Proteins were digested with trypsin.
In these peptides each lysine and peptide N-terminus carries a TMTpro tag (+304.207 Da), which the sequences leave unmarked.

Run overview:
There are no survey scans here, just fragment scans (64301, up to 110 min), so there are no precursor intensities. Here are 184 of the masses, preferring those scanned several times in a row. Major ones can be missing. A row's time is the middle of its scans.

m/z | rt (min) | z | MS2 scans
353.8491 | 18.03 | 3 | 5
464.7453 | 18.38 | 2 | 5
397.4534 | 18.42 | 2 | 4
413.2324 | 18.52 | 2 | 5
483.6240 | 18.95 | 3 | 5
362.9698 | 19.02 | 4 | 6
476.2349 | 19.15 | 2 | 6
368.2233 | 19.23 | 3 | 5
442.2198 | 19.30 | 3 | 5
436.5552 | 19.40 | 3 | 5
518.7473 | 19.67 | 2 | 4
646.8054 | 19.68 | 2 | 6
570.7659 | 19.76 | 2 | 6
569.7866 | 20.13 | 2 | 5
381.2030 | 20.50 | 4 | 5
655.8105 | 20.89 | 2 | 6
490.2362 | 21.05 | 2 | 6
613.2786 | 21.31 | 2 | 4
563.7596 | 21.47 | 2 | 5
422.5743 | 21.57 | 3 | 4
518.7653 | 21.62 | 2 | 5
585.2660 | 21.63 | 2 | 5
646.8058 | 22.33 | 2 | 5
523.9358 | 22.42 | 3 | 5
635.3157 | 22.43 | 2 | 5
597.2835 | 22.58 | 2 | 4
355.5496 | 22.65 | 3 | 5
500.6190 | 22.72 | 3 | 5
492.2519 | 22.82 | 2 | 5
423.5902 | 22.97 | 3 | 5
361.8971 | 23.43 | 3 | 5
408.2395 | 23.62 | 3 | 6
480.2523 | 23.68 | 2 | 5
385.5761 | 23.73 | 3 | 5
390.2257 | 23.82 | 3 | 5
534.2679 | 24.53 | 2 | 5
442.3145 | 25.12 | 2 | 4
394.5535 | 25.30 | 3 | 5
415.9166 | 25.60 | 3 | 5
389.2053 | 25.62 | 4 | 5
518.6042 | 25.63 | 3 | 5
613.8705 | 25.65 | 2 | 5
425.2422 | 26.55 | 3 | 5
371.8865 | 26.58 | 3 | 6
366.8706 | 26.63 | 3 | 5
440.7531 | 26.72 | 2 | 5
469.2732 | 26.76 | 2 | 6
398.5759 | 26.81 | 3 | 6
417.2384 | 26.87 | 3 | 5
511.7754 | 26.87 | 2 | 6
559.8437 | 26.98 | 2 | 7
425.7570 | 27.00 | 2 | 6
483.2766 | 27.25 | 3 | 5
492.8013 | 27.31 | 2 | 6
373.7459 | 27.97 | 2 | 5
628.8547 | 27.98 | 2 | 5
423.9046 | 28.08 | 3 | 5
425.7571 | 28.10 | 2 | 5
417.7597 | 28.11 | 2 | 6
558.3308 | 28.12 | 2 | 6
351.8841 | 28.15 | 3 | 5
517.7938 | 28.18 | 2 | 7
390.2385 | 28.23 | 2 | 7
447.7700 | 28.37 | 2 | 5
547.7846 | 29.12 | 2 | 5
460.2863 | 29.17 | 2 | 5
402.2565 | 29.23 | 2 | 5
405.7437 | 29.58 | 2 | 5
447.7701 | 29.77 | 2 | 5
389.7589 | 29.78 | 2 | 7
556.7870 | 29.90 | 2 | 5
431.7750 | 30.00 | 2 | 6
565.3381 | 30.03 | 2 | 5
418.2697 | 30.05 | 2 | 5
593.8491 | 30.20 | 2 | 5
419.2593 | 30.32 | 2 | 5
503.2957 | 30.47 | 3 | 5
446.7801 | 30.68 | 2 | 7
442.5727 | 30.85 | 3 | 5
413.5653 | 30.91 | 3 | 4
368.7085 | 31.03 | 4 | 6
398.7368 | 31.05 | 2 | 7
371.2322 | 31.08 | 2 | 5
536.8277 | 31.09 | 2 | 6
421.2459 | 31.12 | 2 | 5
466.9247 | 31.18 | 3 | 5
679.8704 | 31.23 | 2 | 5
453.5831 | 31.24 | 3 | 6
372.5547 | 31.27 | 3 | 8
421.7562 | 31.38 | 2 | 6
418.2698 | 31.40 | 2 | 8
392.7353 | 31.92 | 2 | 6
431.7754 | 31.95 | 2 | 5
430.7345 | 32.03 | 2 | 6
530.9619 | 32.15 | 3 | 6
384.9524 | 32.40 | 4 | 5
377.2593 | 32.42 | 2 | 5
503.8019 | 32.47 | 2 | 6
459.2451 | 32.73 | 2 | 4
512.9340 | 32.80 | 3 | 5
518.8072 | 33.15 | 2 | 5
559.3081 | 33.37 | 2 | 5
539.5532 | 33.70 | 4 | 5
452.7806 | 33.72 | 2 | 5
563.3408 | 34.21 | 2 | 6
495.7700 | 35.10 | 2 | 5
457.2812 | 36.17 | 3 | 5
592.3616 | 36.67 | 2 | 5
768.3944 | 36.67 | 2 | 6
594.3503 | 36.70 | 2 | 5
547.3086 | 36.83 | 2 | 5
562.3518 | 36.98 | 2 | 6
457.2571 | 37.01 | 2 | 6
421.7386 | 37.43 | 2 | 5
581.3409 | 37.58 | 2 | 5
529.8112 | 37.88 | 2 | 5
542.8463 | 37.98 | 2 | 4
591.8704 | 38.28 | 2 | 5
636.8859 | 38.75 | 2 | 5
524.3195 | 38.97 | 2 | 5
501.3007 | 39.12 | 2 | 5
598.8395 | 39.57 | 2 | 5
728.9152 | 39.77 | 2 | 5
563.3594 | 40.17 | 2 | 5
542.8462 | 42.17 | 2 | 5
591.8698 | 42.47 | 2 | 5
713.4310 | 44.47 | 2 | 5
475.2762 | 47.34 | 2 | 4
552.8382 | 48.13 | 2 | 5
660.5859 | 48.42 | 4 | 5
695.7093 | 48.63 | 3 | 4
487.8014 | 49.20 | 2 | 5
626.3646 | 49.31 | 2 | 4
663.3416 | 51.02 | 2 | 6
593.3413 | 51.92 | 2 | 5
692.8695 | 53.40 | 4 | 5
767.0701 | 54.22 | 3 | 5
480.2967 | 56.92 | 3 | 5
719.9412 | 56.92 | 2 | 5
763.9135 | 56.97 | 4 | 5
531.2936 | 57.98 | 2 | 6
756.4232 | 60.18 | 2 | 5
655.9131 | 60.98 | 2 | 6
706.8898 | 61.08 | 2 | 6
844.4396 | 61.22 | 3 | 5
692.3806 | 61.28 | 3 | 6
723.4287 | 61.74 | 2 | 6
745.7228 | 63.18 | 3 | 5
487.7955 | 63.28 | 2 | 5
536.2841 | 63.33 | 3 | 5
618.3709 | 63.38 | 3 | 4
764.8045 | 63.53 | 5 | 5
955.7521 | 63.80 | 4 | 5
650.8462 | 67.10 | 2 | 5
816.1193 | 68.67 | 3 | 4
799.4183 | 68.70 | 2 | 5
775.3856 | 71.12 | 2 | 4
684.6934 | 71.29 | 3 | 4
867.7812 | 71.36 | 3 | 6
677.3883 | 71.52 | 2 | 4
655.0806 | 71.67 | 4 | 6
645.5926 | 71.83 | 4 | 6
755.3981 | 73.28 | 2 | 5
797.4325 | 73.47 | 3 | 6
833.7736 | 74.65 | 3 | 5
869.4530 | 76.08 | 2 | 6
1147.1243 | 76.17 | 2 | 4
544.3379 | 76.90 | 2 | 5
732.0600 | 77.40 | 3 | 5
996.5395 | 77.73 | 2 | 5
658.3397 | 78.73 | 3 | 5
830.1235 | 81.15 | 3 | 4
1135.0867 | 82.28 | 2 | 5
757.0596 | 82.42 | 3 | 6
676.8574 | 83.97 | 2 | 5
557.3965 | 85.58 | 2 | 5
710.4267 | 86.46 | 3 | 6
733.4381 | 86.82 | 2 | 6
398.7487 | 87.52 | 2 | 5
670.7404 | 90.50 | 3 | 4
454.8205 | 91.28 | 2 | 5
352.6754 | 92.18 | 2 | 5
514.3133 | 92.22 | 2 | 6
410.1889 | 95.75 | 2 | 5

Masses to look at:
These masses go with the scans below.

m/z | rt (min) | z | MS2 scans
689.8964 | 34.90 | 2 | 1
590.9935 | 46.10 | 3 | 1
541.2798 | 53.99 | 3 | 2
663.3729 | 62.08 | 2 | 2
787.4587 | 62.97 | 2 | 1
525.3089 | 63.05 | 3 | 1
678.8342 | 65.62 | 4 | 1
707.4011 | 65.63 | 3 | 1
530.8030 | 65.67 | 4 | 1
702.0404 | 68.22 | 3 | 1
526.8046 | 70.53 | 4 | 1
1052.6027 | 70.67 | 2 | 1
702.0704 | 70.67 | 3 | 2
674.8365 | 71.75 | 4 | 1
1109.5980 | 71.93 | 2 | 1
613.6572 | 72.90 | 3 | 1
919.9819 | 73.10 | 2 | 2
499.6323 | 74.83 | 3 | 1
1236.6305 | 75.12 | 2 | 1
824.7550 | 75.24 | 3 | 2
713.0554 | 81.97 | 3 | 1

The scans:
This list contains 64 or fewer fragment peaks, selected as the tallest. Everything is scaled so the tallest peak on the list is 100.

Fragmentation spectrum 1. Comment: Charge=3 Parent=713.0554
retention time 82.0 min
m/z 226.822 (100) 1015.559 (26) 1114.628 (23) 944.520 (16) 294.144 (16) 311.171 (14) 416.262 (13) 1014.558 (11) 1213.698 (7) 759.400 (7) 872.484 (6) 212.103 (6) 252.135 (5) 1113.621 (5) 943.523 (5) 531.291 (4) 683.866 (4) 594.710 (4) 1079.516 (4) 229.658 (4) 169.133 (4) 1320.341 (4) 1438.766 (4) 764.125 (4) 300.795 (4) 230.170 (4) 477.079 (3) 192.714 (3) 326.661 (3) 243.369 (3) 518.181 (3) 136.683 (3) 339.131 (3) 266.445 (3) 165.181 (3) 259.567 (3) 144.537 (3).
Possible identities: no peptide assigned

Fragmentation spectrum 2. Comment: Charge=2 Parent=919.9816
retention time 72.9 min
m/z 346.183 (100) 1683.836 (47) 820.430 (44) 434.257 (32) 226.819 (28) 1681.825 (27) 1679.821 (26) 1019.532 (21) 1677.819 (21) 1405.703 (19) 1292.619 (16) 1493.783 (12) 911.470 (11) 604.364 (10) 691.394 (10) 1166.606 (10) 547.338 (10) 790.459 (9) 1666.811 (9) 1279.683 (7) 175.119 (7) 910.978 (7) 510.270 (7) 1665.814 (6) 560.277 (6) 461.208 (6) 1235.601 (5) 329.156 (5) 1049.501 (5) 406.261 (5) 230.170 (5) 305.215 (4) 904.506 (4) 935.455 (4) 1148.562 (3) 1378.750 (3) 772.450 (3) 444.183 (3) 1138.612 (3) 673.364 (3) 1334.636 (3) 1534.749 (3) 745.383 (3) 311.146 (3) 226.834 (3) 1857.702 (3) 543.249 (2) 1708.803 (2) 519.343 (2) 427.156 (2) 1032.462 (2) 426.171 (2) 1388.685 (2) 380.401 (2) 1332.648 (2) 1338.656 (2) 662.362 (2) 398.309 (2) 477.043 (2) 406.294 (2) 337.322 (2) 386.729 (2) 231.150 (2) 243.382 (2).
Possible identities: {"ELGSVNDFIVDGNR": "99%"}
Annotated peaks:
y1: 175.119
intact tag: 305.215
y3-NH3: 329.156
y3: 346.183
a1: 406.261
b1: 434.257
y4-NH3: 444.183
y4: 461.208
a2: 519.343
y5-NH3: 543.249
b2: 547.338
y5: 560.277
b3: 604.364
y6: 673.364
b4: 691.394
b5-H2O: 772.450
b5: 790.459
y7: 820.430
b6: 904.506
parent-H2O²⁺: 910.978
parent-NH3²⁺: 911.470
y8: 935.455
b7: 1019.532
y9-NH3: 1032.462
y9: 1049.501
a8: 1138.612
y10: 1148.562
b8: 1166.606
y11: 1235.601
b9: 1279.683
y12: 1292.619
b10: 1378.750
y13-NH3: 1388.685
y13: 1405.703
b11: 1493.783

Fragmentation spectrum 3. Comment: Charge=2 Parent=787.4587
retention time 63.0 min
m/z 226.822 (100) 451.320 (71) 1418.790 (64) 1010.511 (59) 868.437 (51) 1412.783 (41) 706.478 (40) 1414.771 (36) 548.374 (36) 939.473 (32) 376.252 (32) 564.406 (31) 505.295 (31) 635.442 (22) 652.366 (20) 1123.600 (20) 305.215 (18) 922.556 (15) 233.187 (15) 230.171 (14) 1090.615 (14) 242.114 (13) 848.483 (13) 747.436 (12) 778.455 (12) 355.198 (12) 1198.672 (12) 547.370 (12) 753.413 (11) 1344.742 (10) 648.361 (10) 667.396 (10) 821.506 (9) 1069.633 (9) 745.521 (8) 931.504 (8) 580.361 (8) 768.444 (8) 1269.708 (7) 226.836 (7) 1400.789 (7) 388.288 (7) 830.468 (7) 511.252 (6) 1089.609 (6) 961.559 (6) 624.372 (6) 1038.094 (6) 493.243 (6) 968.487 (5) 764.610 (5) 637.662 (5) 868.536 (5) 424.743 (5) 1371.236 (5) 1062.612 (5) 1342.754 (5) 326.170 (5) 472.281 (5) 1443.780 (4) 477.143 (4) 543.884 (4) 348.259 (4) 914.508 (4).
Possible identities: {"AQ(deam)FTDAAIK": "99%"}
Annotated peaks:
intact tag: 305.215
a1: 348.259
b1: 376.252
y1: 451.320
b2: 505.295
y2: 564.406
a3: 624.372
y3: 635.442
b3: 652.366
y4: 706.478
b4: 753.413
parent-H2O²⁺: 778.455
y5: 821.506
b5: 868.437
y6: 922.556
b6: 939.473
b7: 1010.511
y7: 1069.633
b8: 1123.600
y8: 1198.672

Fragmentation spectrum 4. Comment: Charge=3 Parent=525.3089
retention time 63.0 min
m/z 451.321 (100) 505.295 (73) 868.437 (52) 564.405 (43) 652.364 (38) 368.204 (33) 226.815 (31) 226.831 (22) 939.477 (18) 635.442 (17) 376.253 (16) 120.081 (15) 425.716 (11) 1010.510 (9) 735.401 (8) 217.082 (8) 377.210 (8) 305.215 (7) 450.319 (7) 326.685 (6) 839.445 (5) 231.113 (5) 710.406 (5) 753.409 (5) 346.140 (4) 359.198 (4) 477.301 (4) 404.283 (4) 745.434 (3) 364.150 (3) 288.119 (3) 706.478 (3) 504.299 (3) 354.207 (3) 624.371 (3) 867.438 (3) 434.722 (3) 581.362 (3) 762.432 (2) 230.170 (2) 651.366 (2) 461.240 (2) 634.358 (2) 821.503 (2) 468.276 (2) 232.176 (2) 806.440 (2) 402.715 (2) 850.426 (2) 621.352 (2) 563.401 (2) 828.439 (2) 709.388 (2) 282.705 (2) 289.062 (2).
Same neutral mass as scan 3, in a different charge state and at about the same time. Recurring here: scan 3's b5, b6, b7, y1, y2, y3, y4 and y5.
Possible identities: {"AQ(deam)FTDAAIK": "99%"}
Annotated peaks:
F immonium: 120.081
int(TD): 217.082
y2²⁺: 282.705
int(TDA): 288.119
intact tag: 305.215
int(FTD-H2O): 346.140
int(FTD): 364.150
b1: 376.253
y1: 451.321
a2: 477.301
b2: 505.295
y2: 564.405
a3: 624.371
b3-H2O: 634.358
y3: 635.442
b3: 652.364
y4: 706.478
b4-H2O: 735.401
b4: 753.409
y5: 821.503
b5-H2O: 850.426
b5: 868.437
b6: 939.477
b7: 1010.510

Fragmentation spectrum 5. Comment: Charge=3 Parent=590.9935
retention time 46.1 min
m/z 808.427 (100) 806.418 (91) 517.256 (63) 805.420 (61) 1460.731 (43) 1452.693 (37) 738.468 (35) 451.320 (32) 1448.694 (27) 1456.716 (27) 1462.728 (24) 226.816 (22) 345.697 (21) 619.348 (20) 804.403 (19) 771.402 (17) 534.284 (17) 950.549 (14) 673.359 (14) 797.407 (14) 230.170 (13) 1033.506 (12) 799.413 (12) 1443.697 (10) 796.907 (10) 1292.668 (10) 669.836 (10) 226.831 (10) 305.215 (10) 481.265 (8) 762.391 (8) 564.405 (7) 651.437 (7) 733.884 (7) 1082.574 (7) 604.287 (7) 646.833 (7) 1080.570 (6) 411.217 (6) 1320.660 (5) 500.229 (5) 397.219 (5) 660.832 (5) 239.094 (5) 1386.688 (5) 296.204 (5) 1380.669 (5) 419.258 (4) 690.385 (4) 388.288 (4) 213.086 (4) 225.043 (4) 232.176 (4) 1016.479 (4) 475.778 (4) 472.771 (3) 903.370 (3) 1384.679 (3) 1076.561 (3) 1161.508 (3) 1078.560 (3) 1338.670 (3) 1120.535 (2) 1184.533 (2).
Possible identities: {"NDRMPDSSLK": "99%"}
Annotated peaks:
intact tag: 305.215
b3²⁺: 345.697
b4²⁺: 411.217
b1: 419.258
y1: 451.320
y6²⁺: 475.778
int(DRMP): 500.229
b6²⁺: 517.256
b2: 534.284
y2: 564.405
b8²⁺: 604.287
y8²⁺: 619.348
y3: 651.437
b9²⁺: 660.832
b3-NH3: 673.359
b3: 690.385
y4: 738.468
b4-NH3: 804.403
y6: 950.549
b6-NH3: 1016.479
b6: 1033.506
b7: 1120.535
a9: 1292.668
b9: 1320.660

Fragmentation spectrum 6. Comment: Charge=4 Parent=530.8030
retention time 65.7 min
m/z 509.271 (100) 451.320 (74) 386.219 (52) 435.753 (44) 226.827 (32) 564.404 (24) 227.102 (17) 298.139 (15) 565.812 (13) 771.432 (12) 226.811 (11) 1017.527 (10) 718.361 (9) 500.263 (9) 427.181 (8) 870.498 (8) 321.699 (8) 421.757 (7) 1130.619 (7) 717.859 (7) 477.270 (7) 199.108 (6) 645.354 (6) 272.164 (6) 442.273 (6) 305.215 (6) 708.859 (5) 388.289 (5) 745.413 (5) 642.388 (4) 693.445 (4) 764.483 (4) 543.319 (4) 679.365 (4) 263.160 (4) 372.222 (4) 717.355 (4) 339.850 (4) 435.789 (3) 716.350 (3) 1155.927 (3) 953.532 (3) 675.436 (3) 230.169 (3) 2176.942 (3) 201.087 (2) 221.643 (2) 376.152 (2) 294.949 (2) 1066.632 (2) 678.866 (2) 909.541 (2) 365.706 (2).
Possible identities: {"HTVEVM(ox)IPEAEIK": "99%"}
Annotated peaks:
int(PE-CO): 199.108
int(EA): 201.087
b1²⁺: 221.643
int(PE): 227.102
b2-H2O²⁺: 263.160
b2²⁺: 272.164
int(PEA): 298.139
intact tag: 305.215
b3²⁺: 321.699
int(EVM(ox)): 376.152
b4²⁺: 386.219
int(PEAE): 427.181
b5²⁺: 435.753
b1: 442.273
y1: 451.320
b6-H2O²⁺: 500.263
b6²⁺: 509.271
b2: 543.319
y2: 564.404
b7²⁺: 565.812
b3: 642.388
y3-H2O: 675.436
b9²⁺: 678.866
b9²⁺ isotope: 679.365
y3: 693.445
y4: 764.483
b4: 771.432
b5: 870.498
b6-CH4SO: 953.532
b6: 1017.527
b7: 1130.619

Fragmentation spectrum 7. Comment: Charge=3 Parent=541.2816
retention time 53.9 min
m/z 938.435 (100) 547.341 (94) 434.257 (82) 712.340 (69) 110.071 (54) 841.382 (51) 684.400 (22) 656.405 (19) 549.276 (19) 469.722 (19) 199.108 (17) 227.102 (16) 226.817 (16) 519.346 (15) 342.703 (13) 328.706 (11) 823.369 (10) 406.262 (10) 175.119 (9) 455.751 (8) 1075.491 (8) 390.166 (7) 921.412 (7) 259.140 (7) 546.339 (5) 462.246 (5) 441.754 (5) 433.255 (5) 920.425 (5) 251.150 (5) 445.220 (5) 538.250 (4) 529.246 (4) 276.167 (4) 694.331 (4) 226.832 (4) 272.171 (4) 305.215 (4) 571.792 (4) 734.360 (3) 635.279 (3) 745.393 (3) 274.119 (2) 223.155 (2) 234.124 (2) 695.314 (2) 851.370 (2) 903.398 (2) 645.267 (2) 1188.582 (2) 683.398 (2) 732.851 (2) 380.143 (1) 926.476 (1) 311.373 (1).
Possible identities: {"ELHPEYSWTR": "99%"}
Annotated peaks:
H immonium: 110.071
y1: 175.119
int(PE-CO): 199.108
int(LH-CO): 223.155
int(PE): 227.102
int(LH): 251.150
y2-NH3: 259.140
int(SW): 274.119
y2: 276.167
intact tag: 305.215
b3²⁺: 342.703
int(EYS): 380.143
int(PEY): 390.166
a1: 406.262
b1: 434.257
y3-NH3: 445.220
b5²⁺: 455.751
y3: 462.246
y7²⁺: 469.722
a2: 519.346
y8-H2O²⁺: 529.246
y8²⁺: 538.250
b2: 547.341
y4: 549.276
b7-H2O²⁺: 571.792
a3: 656.405
b3: 684.400
y5-H2O: 694.331
y5-NH3: 695.314
y5: 712.340
y6-H2O: 823.369
y6: 841.382
y7-H2O: 920.425
y7-NH3: 921.412
y7: 938.435
y8: 1075.491
y9: 1188.582

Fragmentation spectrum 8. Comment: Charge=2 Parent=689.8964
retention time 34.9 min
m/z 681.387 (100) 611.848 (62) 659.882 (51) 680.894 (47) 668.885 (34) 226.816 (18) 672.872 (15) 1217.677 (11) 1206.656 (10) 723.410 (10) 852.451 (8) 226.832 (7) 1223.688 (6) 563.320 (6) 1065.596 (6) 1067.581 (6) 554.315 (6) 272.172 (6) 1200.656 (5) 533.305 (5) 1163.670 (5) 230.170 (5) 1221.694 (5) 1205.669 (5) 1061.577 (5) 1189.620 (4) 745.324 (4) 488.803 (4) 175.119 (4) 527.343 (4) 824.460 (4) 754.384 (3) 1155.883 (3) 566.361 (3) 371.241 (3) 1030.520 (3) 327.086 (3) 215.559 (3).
Possible identities: {"FRDEVRPR": "95%"}
Annotated peaks:
y1: 175.119
y2: 272.172
y4: 527.343
b6²⁺: 554.315
parent-H2O²⁺: 680.894
parent-NH3²⁺: 681.387
b3: 723.410
y6-NH3: 754.384
a4: 824.460
b4: 852.451

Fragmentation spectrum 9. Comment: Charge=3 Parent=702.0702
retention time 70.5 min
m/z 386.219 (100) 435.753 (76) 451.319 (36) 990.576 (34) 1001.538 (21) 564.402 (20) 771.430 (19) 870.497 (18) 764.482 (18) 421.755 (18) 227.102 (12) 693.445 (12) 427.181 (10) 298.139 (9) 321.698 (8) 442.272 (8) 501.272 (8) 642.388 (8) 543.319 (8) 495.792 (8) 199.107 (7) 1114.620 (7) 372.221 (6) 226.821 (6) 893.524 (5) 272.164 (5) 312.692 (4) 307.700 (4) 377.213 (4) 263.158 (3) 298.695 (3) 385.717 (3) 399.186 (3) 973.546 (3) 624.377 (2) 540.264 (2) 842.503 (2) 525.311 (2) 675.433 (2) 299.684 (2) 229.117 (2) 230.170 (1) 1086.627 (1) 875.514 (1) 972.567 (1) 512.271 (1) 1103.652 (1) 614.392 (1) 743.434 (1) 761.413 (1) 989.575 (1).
Compared with scan 6, this peptide measures about 15.99 Da lighter. The peaks in common include scan 6's b4, b4²⁺, b5, b5²⁺, y1, y2, y3 and y4. Shifted by that mass, divided by the ion's charge: scan 6's b6 to 1001.538, b6²⁺ to 501.272, b7 to 1114.620.
Possible identities: {"HTVEVMIPEAEIK": "99%"}
Annotated peaks:
int(PE-CO): 199.107
int(PE): 227.102
int(VE): 229.117
b2-H2O²⁺: 263.158
b2²⁺: 272.164
int(PEA): 298.139
b3-H2O²⁺: 312.692
b3²⁺: 321.698
b4-H2O²⁺: 377.213
b4²⁺: 386.219
int(PEAE): 427.181
b5²⁺: 435.753
b1: 442.272
y1: 451.319
y6²⁺: 495.792
b6²⁺: 501.272
b2-H2O: 525.311
int(PEAEI): 540.264
b2: 543.319
y2: 564.402
a3: 614.392
b3-H2O: 624.377
b3: 642.388
y3-H2O: 675.433
y3: 693.445
a4: 743.434
y4: 764.482
b4: 771.430
a5: 842.503
b5: 870.497
y5-H2O: 875.514
y5: 893.524
y6-H2O: 972.567
y6-NH3: 973.546
y6: 990.576
b6: 1001.538
y7-NH3: 1086.627
y7: 1103.652
b7: 1114.620

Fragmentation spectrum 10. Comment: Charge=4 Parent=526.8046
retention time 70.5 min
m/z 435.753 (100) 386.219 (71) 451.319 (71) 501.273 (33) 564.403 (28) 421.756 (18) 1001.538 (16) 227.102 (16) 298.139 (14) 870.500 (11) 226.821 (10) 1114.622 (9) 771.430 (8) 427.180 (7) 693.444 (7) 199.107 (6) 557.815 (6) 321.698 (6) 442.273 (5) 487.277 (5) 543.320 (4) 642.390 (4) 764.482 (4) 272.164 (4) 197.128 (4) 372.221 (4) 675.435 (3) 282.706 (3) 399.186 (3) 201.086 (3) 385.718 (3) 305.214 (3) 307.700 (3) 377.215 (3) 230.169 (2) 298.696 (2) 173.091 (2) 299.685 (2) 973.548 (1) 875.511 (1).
The same neutral mass as scan 9, at another charge and at about the same time. Recurring here: that scan's b5²⁺, b6, b6²⁺, b7, y1, y2, y3 and y4.
Possible identities: {"HTVEVMIPEAEIK": "99%"}
Annotated peaks:
int(EA-CO): 173.091
int(PE-CO): 199.107
int(EA): 201.086
int(PE): 227.102
b2²⁺: 272.164
y2²⁺: 282.706
int(PEA): 298.139
intact tag: 305.214
b3²⁺: 321.698
b4-H2O²⁺: 377.215
b4²⁺: 386.219
int(PEAE): 427.180
b5²⁺: 435.753
b1: 442.273
y1: 451.319
y6-NH3²⁺: 487.277
b6²⁺: 501.273
b2: 543.320
b7²⁺: 557.815
y2: 564.403
b3: 642.390
y3-H2O: 675.435
y3: 693.444
y4: 764.482
b4: 771.430
b5: 870.500
y5-H2O: 875.511
y6-NH3: 973.548
b6: 1001.538
b7: 1114.622

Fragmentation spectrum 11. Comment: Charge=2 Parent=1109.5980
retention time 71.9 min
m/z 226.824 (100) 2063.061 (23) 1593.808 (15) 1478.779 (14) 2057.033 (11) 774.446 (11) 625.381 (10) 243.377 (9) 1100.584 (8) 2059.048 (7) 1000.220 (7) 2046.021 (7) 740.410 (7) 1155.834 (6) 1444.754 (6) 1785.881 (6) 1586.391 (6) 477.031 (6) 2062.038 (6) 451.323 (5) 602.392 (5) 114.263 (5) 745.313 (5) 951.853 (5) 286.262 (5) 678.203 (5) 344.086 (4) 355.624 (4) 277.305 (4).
Possible identities: {"TRPDLSEIFDDSSK": "90%"}
Annotated peaks:
y1: 451.323
y3: 625.381
y4: 740.410
b4: 774.446
parent-H2O²⁺: 1100.584
y10: 1444.754
b10: 1478.779
b11: 1593.808

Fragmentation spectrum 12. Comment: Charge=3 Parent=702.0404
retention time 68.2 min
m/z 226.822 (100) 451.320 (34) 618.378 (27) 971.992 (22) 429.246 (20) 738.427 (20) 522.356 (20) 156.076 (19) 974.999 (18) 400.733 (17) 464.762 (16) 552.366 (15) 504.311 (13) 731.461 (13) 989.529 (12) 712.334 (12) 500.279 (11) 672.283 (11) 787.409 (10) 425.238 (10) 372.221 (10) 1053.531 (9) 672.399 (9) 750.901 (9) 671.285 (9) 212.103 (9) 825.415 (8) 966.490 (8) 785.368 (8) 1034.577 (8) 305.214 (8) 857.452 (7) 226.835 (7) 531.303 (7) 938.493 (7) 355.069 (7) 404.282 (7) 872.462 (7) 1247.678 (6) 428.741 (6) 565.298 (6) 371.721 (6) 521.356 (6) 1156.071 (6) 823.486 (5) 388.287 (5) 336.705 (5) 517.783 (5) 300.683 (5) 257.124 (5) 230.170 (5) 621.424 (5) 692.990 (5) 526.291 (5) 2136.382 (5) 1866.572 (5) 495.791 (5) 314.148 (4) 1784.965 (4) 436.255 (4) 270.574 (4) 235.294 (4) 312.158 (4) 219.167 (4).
Possible identities: {"MEM(ox)LIDPNTGETK picked at isotope +1": "98%"}
Annotated peaks:
intact tag: 305.214
b1: 436.255
y1: 451.320
y2: 552.366
b2: 565.298
b3: 712.334
y4: 738.427
b4: 825.415
b5: 938.493
b6-CH4SO: 989.529
b6: 1053.531

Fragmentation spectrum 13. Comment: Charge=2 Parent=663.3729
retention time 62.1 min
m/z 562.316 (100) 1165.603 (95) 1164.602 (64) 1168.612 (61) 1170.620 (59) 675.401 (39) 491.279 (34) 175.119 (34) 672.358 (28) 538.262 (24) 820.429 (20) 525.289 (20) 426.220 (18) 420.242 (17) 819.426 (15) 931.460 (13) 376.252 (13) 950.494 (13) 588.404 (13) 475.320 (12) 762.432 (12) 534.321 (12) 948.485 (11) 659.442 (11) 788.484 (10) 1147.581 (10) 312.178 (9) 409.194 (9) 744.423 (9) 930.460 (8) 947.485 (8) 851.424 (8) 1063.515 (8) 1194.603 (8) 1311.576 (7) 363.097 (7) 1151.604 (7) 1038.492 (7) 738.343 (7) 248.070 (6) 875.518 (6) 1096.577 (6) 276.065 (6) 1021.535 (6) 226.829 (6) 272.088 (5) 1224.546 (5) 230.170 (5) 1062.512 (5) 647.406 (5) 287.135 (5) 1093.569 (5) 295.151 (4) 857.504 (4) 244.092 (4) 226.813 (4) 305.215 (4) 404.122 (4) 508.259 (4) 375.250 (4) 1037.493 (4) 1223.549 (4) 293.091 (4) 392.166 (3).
Possible identities: {"AVIAESFER": "99%"}
Annotated peaks:
y1: 175.119
y2-NH3: 287.135
intact tag: 305.215
b1: 376.252
y7²⁺: 426.220
b2: 475.320
y4: 538.262
b3: 588.404
b4: 659.442
y6: 738.343
b5: 788.484
y7: 851.424
b6-H2O: 857.504
b6: 875.518
y8: 950.494

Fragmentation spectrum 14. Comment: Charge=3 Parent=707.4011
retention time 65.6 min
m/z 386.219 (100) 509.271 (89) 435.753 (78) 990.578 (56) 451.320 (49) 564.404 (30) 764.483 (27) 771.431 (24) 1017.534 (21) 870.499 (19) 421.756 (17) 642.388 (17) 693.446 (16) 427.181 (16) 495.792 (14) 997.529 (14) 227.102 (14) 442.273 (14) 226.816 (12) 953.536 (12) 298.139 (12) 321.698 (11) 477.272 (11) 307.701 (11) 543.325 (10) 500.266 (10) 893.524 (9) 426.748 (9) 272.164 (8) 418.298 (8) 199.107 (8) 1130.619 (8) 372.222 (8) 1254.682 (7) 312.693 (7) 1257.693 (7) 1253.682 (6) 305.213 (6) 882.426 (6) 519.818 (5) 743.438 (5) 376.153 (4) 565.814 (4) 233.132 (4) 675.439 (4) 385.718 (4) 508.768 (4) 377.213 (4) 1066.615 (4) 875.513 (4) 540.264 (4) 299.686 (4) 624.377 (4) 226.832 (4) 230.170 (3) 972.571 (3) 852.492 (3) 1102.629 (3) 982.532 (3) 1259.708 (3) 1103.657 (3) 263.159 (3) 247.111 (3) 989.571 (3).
The same neutral mass as scan 6, in a different charge state and at about the same time. Recurring here: scan 6's b6, b6²⁺, b7, b7²⁺, y1, y2, y3 and y4.
Possible identities: {"HTVEVM(ox)IPEAEIK": "99%"}
Annotated peaks:
int(PE-CO): 199.107
int(PE): 227.102
int(VM(ox)): 247.111
b2-H2O²⁺: 263.159
b2²⁺: 272.164
int(PEA): 298.139
intact tag: 305.213
b3-H2O²⁺: 312.693
b3²⁺: 321.698
int(EVM(ox)): 376.153
b4-H2O²⁺: 377.213
b4²⁺: 386.219
b5-H2O²⁺: 426.748
int(PEAE): 427.181
b5²⁺: 435.753
b1: 442.273
y1: 451.320
y6²⁺: 495.792
b6-H2O²⁺: 500.266
b6²⁺: 509.271
int(PEAEI): 540.264
b2: 543.325
y2: 564.404
b7²⁺: 565.814
b3-H2O: 624.377
b3: 642.388
y3-H2O: 675.439
y3: 693.446
a4: 743.438
y4: 764.483
b4: 771.431
b5-H2O: 852.492
b5: 870.499
y5-H2O: 875.513
y5: 893.524
b6-CH4SO: 953.536
y6-H2O: 972.571
y6: 990.578
b6: 1017.534
b7-CH4SO: 1066.615
a7: 1102.629
y7: 1103.657
b7: 1130.619

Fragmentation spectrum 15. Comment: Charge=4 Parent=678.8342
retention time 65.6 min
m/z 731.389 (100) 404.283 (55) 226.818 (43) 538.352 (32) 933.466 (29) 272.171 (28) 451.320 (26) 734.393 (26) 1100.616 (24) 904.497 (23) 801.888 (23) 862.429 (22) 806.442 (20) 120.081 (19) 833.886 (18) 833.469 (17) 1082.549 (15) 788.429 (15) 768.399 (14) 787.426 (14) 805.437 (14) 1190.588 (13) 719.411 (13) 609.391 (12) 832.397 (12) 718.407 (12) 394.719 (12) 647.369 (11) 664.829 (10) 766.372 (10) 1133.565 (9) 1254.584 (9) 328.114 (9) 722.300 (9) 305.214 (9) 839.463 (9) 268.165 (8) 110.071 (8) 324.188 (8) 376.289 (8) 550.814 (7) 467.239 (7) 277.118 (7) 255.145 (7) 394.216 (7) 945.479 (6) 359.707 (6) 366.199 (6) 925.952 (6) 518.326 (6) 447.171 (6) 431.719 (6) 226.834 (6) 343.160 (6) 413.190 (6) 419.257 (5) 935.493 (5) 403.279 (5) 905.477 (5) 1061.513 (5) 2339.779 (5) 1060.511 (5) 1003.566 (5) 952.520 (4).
Possible identities: {"VPDDMAIAGFHGHDIGQVM(ox)EPR": "90%"}
Annotated peaks:
H immonium: 110.071
F immonium: 120.081
y2-NH3: 255.145
y2: 272.171
intact tag: 305.214
int(PDD): 328.114
a1: 376.289
b1: 404.283
int(AGFH): 413.190
int(HGHD): 447.171
b4: 731.389
y7-CH4SO: 768.399
y15-CH4SO²⁺: 801.888
y7: 832.397
y15²⁺: 833.886
b5: 862.429
a6: 905.477
y17²⁺: 925.952
b6: 933.466
y8: 945.479
y9: 1060.511
y9 isotope: 1061.513
y10-CH4SO: 1133.565
y11-CH4SO: 1190.588
y11: 1254.584

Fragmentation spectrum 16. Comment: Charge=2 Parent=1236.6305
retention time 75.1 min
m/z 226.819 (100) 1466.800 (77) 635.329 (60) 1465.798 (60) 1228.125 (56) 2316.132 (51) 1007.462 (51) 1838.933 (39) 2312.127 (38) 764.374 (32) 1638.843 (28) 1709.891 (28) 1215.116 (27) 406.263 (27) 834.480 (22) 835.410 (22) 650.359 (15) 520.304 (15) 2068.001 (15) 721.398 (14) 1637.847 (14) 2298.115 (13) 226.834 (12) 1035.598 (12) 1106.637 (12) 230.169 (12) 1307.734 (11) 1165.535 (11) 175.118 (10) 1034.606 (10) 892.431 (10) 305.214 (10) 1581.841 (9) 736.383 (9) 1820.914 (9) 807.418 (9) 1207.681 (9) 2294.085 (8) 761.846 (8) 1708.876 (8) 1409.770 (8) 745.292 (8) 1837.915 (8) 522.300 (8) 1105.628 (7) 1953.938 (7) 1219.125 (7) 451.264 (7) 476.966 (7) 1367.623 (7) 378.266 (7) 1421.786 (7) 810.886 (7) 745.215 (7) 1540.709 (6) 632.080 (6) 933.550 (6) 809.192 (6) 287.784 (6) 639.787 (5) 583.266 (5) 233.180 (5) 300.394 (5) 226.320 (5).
Possible identities: {"TNDEAGDGTTTATVLAQAIYR": "99%"}
Annotated peaks:
y1: 175.118
intact tag: 305.214
a1: 378.266
b1: 406.263
y3: 451.264
b2: 520.304
y4: 522.300
b3: 635.329
y5: 650.359
y6: 721.398
a4: 736.383
b4: 764.374
a5: 807.418
y7: 834.480
b5: 835.410
b6: 892.431
y8: 933.550
b7: 1007.462
y9: 1034.606
y10: 1105.628
b9: 1165.535
parent-NH3²⁺: 1228.125
y12: 1307.734
b11: 1367.623
y14: 1465.798
y14 isotope: 1466.800
y16: 1637.847
y17: 1708.876
y18-NH3: 1820.914
y18: 1837.915
b20: 2298.115

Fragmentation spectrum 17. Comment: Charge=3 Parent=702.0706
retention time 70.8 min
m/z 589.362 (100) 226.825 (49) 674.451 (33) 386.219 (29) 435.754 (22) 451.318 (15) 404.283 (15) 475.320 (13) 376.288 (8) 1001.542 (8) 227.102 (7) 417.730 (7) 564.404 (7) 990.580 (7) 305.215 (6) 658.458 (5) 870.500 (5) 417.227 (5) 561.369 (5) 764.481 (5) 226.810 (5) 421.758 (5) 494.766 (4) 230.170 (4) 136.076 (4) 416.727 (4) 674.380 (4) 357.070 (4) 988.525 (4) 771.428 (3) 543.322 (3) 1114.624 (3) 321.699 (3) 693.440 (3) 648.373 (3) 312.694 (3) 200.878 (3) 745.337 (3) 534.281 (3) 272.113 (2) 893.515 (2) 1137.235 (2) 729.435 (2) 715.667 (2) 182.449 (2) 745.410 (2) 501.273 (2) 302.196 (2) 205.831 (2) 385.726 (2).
The same neutral mass as scan 10, at another charge and at about the same time. The peaks in common include that scan's b5²⁺, b6, b6²⁺, b7, y1, y2, y3 and y4.
Possible identities: {"HTVEVMIPEAEIK": "99%"}
Annotated peaks:
intact tag: 305.215
b3-H2O²⁺: 312.694
b3²⁺: 321.699
b4²⁺: 386.219
b5²⁺: 435.754
y1: 451.318
b6²⁺: 501.273
b2: 543.322
y2: 564.404
y3: 693.440
y4: 764.481
b4: 771.428
b5: 870.500
y6: 990.580
b6: 1001.542
b7: 1114.624

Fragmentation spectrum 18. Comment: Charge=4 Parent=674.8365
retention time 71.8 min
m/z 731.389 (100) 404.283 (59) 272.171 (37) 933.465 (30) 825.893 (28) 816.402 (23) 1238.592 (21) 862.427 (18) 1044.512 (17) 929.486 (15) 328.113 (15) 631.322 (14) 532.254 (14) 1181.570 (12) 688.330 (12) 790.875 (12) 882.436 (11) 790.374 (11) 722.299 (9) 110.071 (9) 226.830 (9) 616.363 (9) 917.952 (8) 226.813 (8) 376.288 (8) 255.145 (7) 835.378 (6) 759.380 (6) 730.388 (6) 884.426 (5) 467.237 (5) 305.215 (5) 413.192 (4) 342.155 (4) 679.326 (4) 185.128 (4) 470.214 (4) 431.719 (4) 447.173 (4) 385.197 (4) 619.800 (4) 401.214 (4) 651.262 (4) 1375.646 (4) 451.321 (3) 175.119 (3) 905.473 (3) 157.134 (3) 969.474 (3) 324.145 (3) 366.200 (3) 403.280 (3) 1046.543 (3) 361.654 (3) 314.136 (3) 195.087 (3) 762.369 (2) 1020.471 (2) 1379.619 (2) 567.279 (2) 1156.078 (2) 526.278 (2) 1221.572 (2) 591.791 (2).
Against scan 15, this peptide measures about 15.99 Da lighter. The peaks in common include scan 15's b1, b4, b5, b6 and y2. Moved by the same mass, divided by the ion's charge: scan 15's y7 to 816.402, y8 to 929.486, y9 to 1044.512, y11 to 1238.592, y15²⁺ to 825.893.
Possible identities: {"VPDDMAIAGFHGHDIGQVMEPR": "99%"}
Annotated peaks:
H immonium: 110.071
int(AI-CO): 157.134
y1: 175.119
int(AI): 185.128
int(HG): 195.087
y2-NH3: 255.145
y2: 272.171
intact tag: 305.215
int(PDD): 328.113
int(GFH): 342.155
a1: 376.288
y3: 401.214
b1: 404.283
int(AGFH): 413.192
int(HGHD): 447.173
y4: 532.254
b3: 616.363
y11²⁺: 619.800
y5: 631.322
y12-H2O²⁺: 679.326
y12²⁺: 688.330
b4: 731.389
y6: 759.380
y14²⁺: 790.374
y14²⁺ isotope: 790.875
y7: 816.402
y15²⁺: 825.893
b5: 862.427
y16²⁺: 882.436
b14²⁺: 884.426
a6: 905.473
y17²⁺: 917.952
y8: 929.486
b6: 933.465
b16²⁺: 969.474
y9: 1044.512
b7: 1046.543
y10: 1181.570
y11-NH3: 1221.572
y11: 1238.592
y12: 1375.646

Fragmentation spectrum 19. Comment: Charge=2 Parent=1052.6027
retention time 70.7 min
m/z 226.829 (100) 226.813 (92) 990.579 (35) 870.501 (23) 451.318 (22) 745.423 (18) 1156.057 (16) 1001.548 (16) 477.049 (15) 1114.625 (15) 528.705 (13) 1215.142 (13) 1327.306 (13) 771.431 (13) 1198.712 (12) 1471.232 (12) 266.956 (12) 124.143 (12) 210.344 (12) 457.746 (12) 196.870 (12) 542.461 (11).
Same neutral mass as scan 17, in a different charge state and at about the same time. Shared peaks include scan 17's b4, b5, b6, b7, y1 and y6.
Possible identities: {"HTVEVMIPEAEIK": "90%"}
Annotated peaks:
y1: 451.318
b4: 771.431
b5: 870.501
y6: 990.579
b6: 1001.548
b7: 1114.625

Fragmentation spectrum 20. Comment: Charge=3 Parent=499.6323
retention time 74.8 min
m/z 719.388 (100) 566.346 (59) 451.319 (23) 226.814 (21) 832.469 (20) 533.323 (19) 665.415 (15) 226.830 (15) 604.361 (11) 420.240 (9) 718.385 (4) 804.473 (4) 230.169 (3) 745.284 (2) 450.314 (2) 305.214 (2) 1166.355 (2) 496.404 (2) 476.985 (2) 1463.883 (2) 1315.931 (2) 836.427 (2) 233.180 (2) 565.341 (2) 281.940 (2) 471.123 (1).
Possible identities: {"DLADLVDK": "99%"}
Annotated peaks:
intact tag: 305.214
b1: 420.240
y1: 451.319
b2: 533.323
y2: 566.346
b3: 604.361
y3: 665.415
b4: 719.388
a5: 804.473
b5: 832.469

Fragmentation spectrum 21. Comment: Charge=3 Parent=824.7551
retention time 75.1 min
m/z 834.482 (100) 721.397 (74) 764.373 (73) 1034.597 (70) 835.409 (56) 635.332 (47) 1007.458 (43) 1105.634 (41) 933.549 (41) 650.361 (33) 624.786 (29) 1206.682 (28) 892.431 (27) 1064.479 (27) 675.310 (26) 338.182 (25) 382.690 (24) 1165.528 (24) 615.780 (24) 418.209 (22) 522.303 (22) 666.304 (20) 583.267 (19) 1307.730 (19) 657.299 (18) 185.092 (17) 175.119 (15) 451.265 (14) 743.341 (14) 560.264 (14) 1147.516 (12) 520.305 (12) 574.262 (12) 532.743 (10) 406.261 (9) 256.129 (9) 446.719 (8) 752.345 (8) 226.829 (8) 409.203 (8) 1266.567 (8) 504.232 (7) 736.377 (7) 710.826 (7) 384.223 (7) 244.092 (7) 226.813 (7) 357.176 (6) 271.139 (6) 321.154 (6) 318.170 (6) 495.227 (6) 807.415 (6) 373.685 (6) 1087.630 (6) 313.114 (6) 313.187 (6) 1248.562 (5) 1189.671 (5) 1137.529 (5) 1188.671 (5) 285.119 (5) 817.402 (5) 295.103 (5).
Same neutral mass as scan 16, in a different charge state and at about the same time. Shared peaks include that scan's y4, y5, y6, y7, y8, y9, y10 and y12.
Possible identities: {"TNDEAGDGTTTATVLAQAIYR": "99%"}
Annotated peaks:
y1: 175.119
int(AGD): 244.092
int(AQA): 271.139
int(LAQ): 313.187
y2-NH3: 321.154
y2: 338.182
int(LAQA): 384.223
b1: 406.261
y3: 451.265
b2: 520.305
y4: 522.303
b3: 635.332
y5: 650.361
y6: 721.397
a4: 736.377
b4: 764.373
a5: 807.415
b5-H2O: 817.402
y7: 834.482
b5: 835.409
b6: 892.431
y8: 933.549
b7: 1007.458
y9: 1034.597
b8: 1064.479
y10-H2O: 1087.630
y10: 1105.634
a9: 1137.529
b9-H2O: 1147.516
b9: 1165.528
y11-H2O: 1188.671
y11-H2O isotope: 1189.671
y11: 1206.682
b10-H2O: 1248.562
b10: 1266.567
y12: 1307.730

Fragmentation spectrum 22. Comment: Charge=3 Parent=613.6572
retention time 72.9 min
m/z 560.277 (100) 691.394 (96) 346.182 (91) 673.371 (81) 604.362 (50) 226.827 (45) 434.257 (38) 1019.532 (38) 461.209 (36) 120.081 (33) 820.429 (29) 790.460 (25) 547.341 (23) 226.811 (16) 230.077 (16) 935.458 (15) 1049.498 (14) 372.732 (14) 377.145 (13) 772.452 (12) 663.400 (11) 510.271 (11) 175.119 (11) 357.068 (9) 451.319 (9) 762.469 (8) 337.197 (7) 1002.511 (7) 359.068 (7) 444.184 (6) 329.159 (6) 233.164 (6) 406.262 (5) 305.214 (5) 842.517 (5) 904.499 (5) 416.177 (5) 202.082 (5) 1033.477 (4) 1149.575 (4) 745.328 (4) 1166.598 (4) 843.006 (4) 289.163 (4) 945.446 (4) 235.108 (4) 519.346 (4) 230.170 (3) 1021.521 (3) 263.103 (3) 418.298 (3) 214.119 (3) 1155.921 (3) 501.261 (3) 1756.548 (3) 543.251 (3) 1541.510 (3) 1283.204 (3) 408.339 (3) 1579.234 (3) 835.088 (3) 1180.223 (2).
The same neutral mass as scan 2, in a different charge state and at about the same time. Shared peaks include scan 2's b8, y1, y3, y4, y5, y7, y8 and y9.
Possible identities: {"ELGSVNDFIVDGNR": "99%"}
Annotated peaks:
F immonium: 120.081
y1: 175.119
int(ND-CO): 202.082
int(VN): 214.119
int(ND): 230.077
int(DF-CO): 235.108
int(DF): 263.103
y2: 289.163
intact tag: 305.214
y3-NH3: 329.159
y3: 346.182
int(NDF): 377.145
a1: 406.262
int(SVND): 416.177
b1: 434.257
y4-NH3: 444.184
y4: 461.209
a2: 519.346
y5-NH3: 543.251
b2: 547.341
y5: 560.277
b3: 604.362
a4: 663.400
b4: 691.394
a5: 762.469
b5-H2O: 772.452
b5: 790.460
y7: 820.429
b6: 904.499
y8: 935.458
b7-NH3: 1002.511
b7: 1019.532
y9: 1049.498
b8-NH3: 1149.575
b8: 1166.598

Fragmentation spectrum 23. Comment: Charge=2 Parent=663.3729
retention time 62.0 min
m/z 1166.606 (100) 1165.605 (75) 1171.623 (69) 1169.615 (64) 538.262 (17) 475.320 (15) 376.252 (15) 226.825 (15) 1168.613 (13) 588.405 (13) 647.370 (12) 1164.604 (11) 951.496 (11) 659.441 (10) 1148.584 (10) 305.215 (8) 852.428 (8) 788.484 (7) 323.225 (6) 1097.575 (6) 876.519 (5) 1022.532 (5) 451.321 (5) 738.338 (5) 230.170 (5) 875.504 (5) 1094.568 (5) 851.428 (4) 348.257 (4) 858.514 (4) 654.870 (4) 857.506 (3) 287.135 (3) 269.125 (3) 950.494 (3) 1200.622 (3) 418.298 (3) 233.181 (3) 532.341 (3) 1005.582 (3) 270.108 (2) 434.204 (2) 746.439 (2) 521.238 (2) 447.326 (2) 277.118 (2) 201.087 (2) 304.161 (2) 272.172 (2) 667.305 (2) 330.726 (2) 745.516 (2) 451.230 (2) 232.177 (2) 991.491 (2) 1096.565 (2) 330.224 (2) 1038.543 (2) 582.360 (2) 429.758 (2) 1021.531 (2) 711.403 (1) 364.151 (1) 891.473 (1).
Same precursor as scan 13 and at about the same time. The peaks in common include scan 13's b2, b3, b4, b5, y4, y6, y7 and y8.
Possible identities: {"AVIAESFER": "99%"}
Annotated peaks:
y2-NH3: 287.135
y2: 304.161
intact tag: 305.215
a1: 348.257
b1: 376.252
y3-NH3: 434.204
a2: 447.326
y3: 451.230
b2: 475.320
y4-NH3: 521.238
y4: 538.262
b3: 588.405
b4: 659.441
y5: 667.305
y6: 738.338
b5: 788.484
y7: 851.428
b6-H2O: 857.506
y8: 950.494

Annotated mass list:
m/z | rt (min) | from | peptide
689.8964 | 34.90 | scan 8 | FRDEVRPR
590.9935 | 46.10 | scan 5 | NDRMPDSSLK
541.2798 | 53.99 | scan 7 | ELHPEYSWTR
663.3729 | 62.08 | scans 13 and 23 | AVIAESFER
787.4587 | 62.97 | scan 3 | AQ(deam)FTDAAIK
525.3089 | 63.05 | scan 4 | AQ(deam)FTDAAIK
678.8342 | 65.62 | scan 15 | VPDDMAIAGFHGHDIGQVM(ox)EPR
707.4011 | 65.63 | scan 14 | HTVEVM(ox)IPEAEIK
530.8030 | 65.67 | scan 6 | HTVEVM(ox)IPEAEIK
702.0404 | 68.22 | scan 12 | MEM(ox)LIDPNTGETK picked at isotope +1
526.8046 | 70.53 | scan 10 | HTVEVMIPEAEIK
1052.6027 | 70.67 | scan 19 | HTVEVMIPEAEIK
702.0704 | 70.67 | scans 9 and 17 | HTVEVMIPEAEIK
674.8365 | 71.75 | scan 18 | VPDDMAIAGFHGHDIGQVMEPR
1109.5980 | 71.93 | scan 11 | TRPDLSEIFDDSSK
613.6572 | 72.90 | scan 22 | ELGSVNDFIVDGNR
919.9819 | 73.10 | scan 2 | ELGSVNDFIVDGNR
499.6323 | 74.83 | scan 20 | DLADLVDK
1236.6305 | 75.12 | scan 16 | TNDEAGDGTTTATVLAQAIYR
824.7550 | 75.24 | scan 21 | TNDEAGDGTTTATVLAQAIYR
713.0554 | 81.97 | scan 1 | unlabelled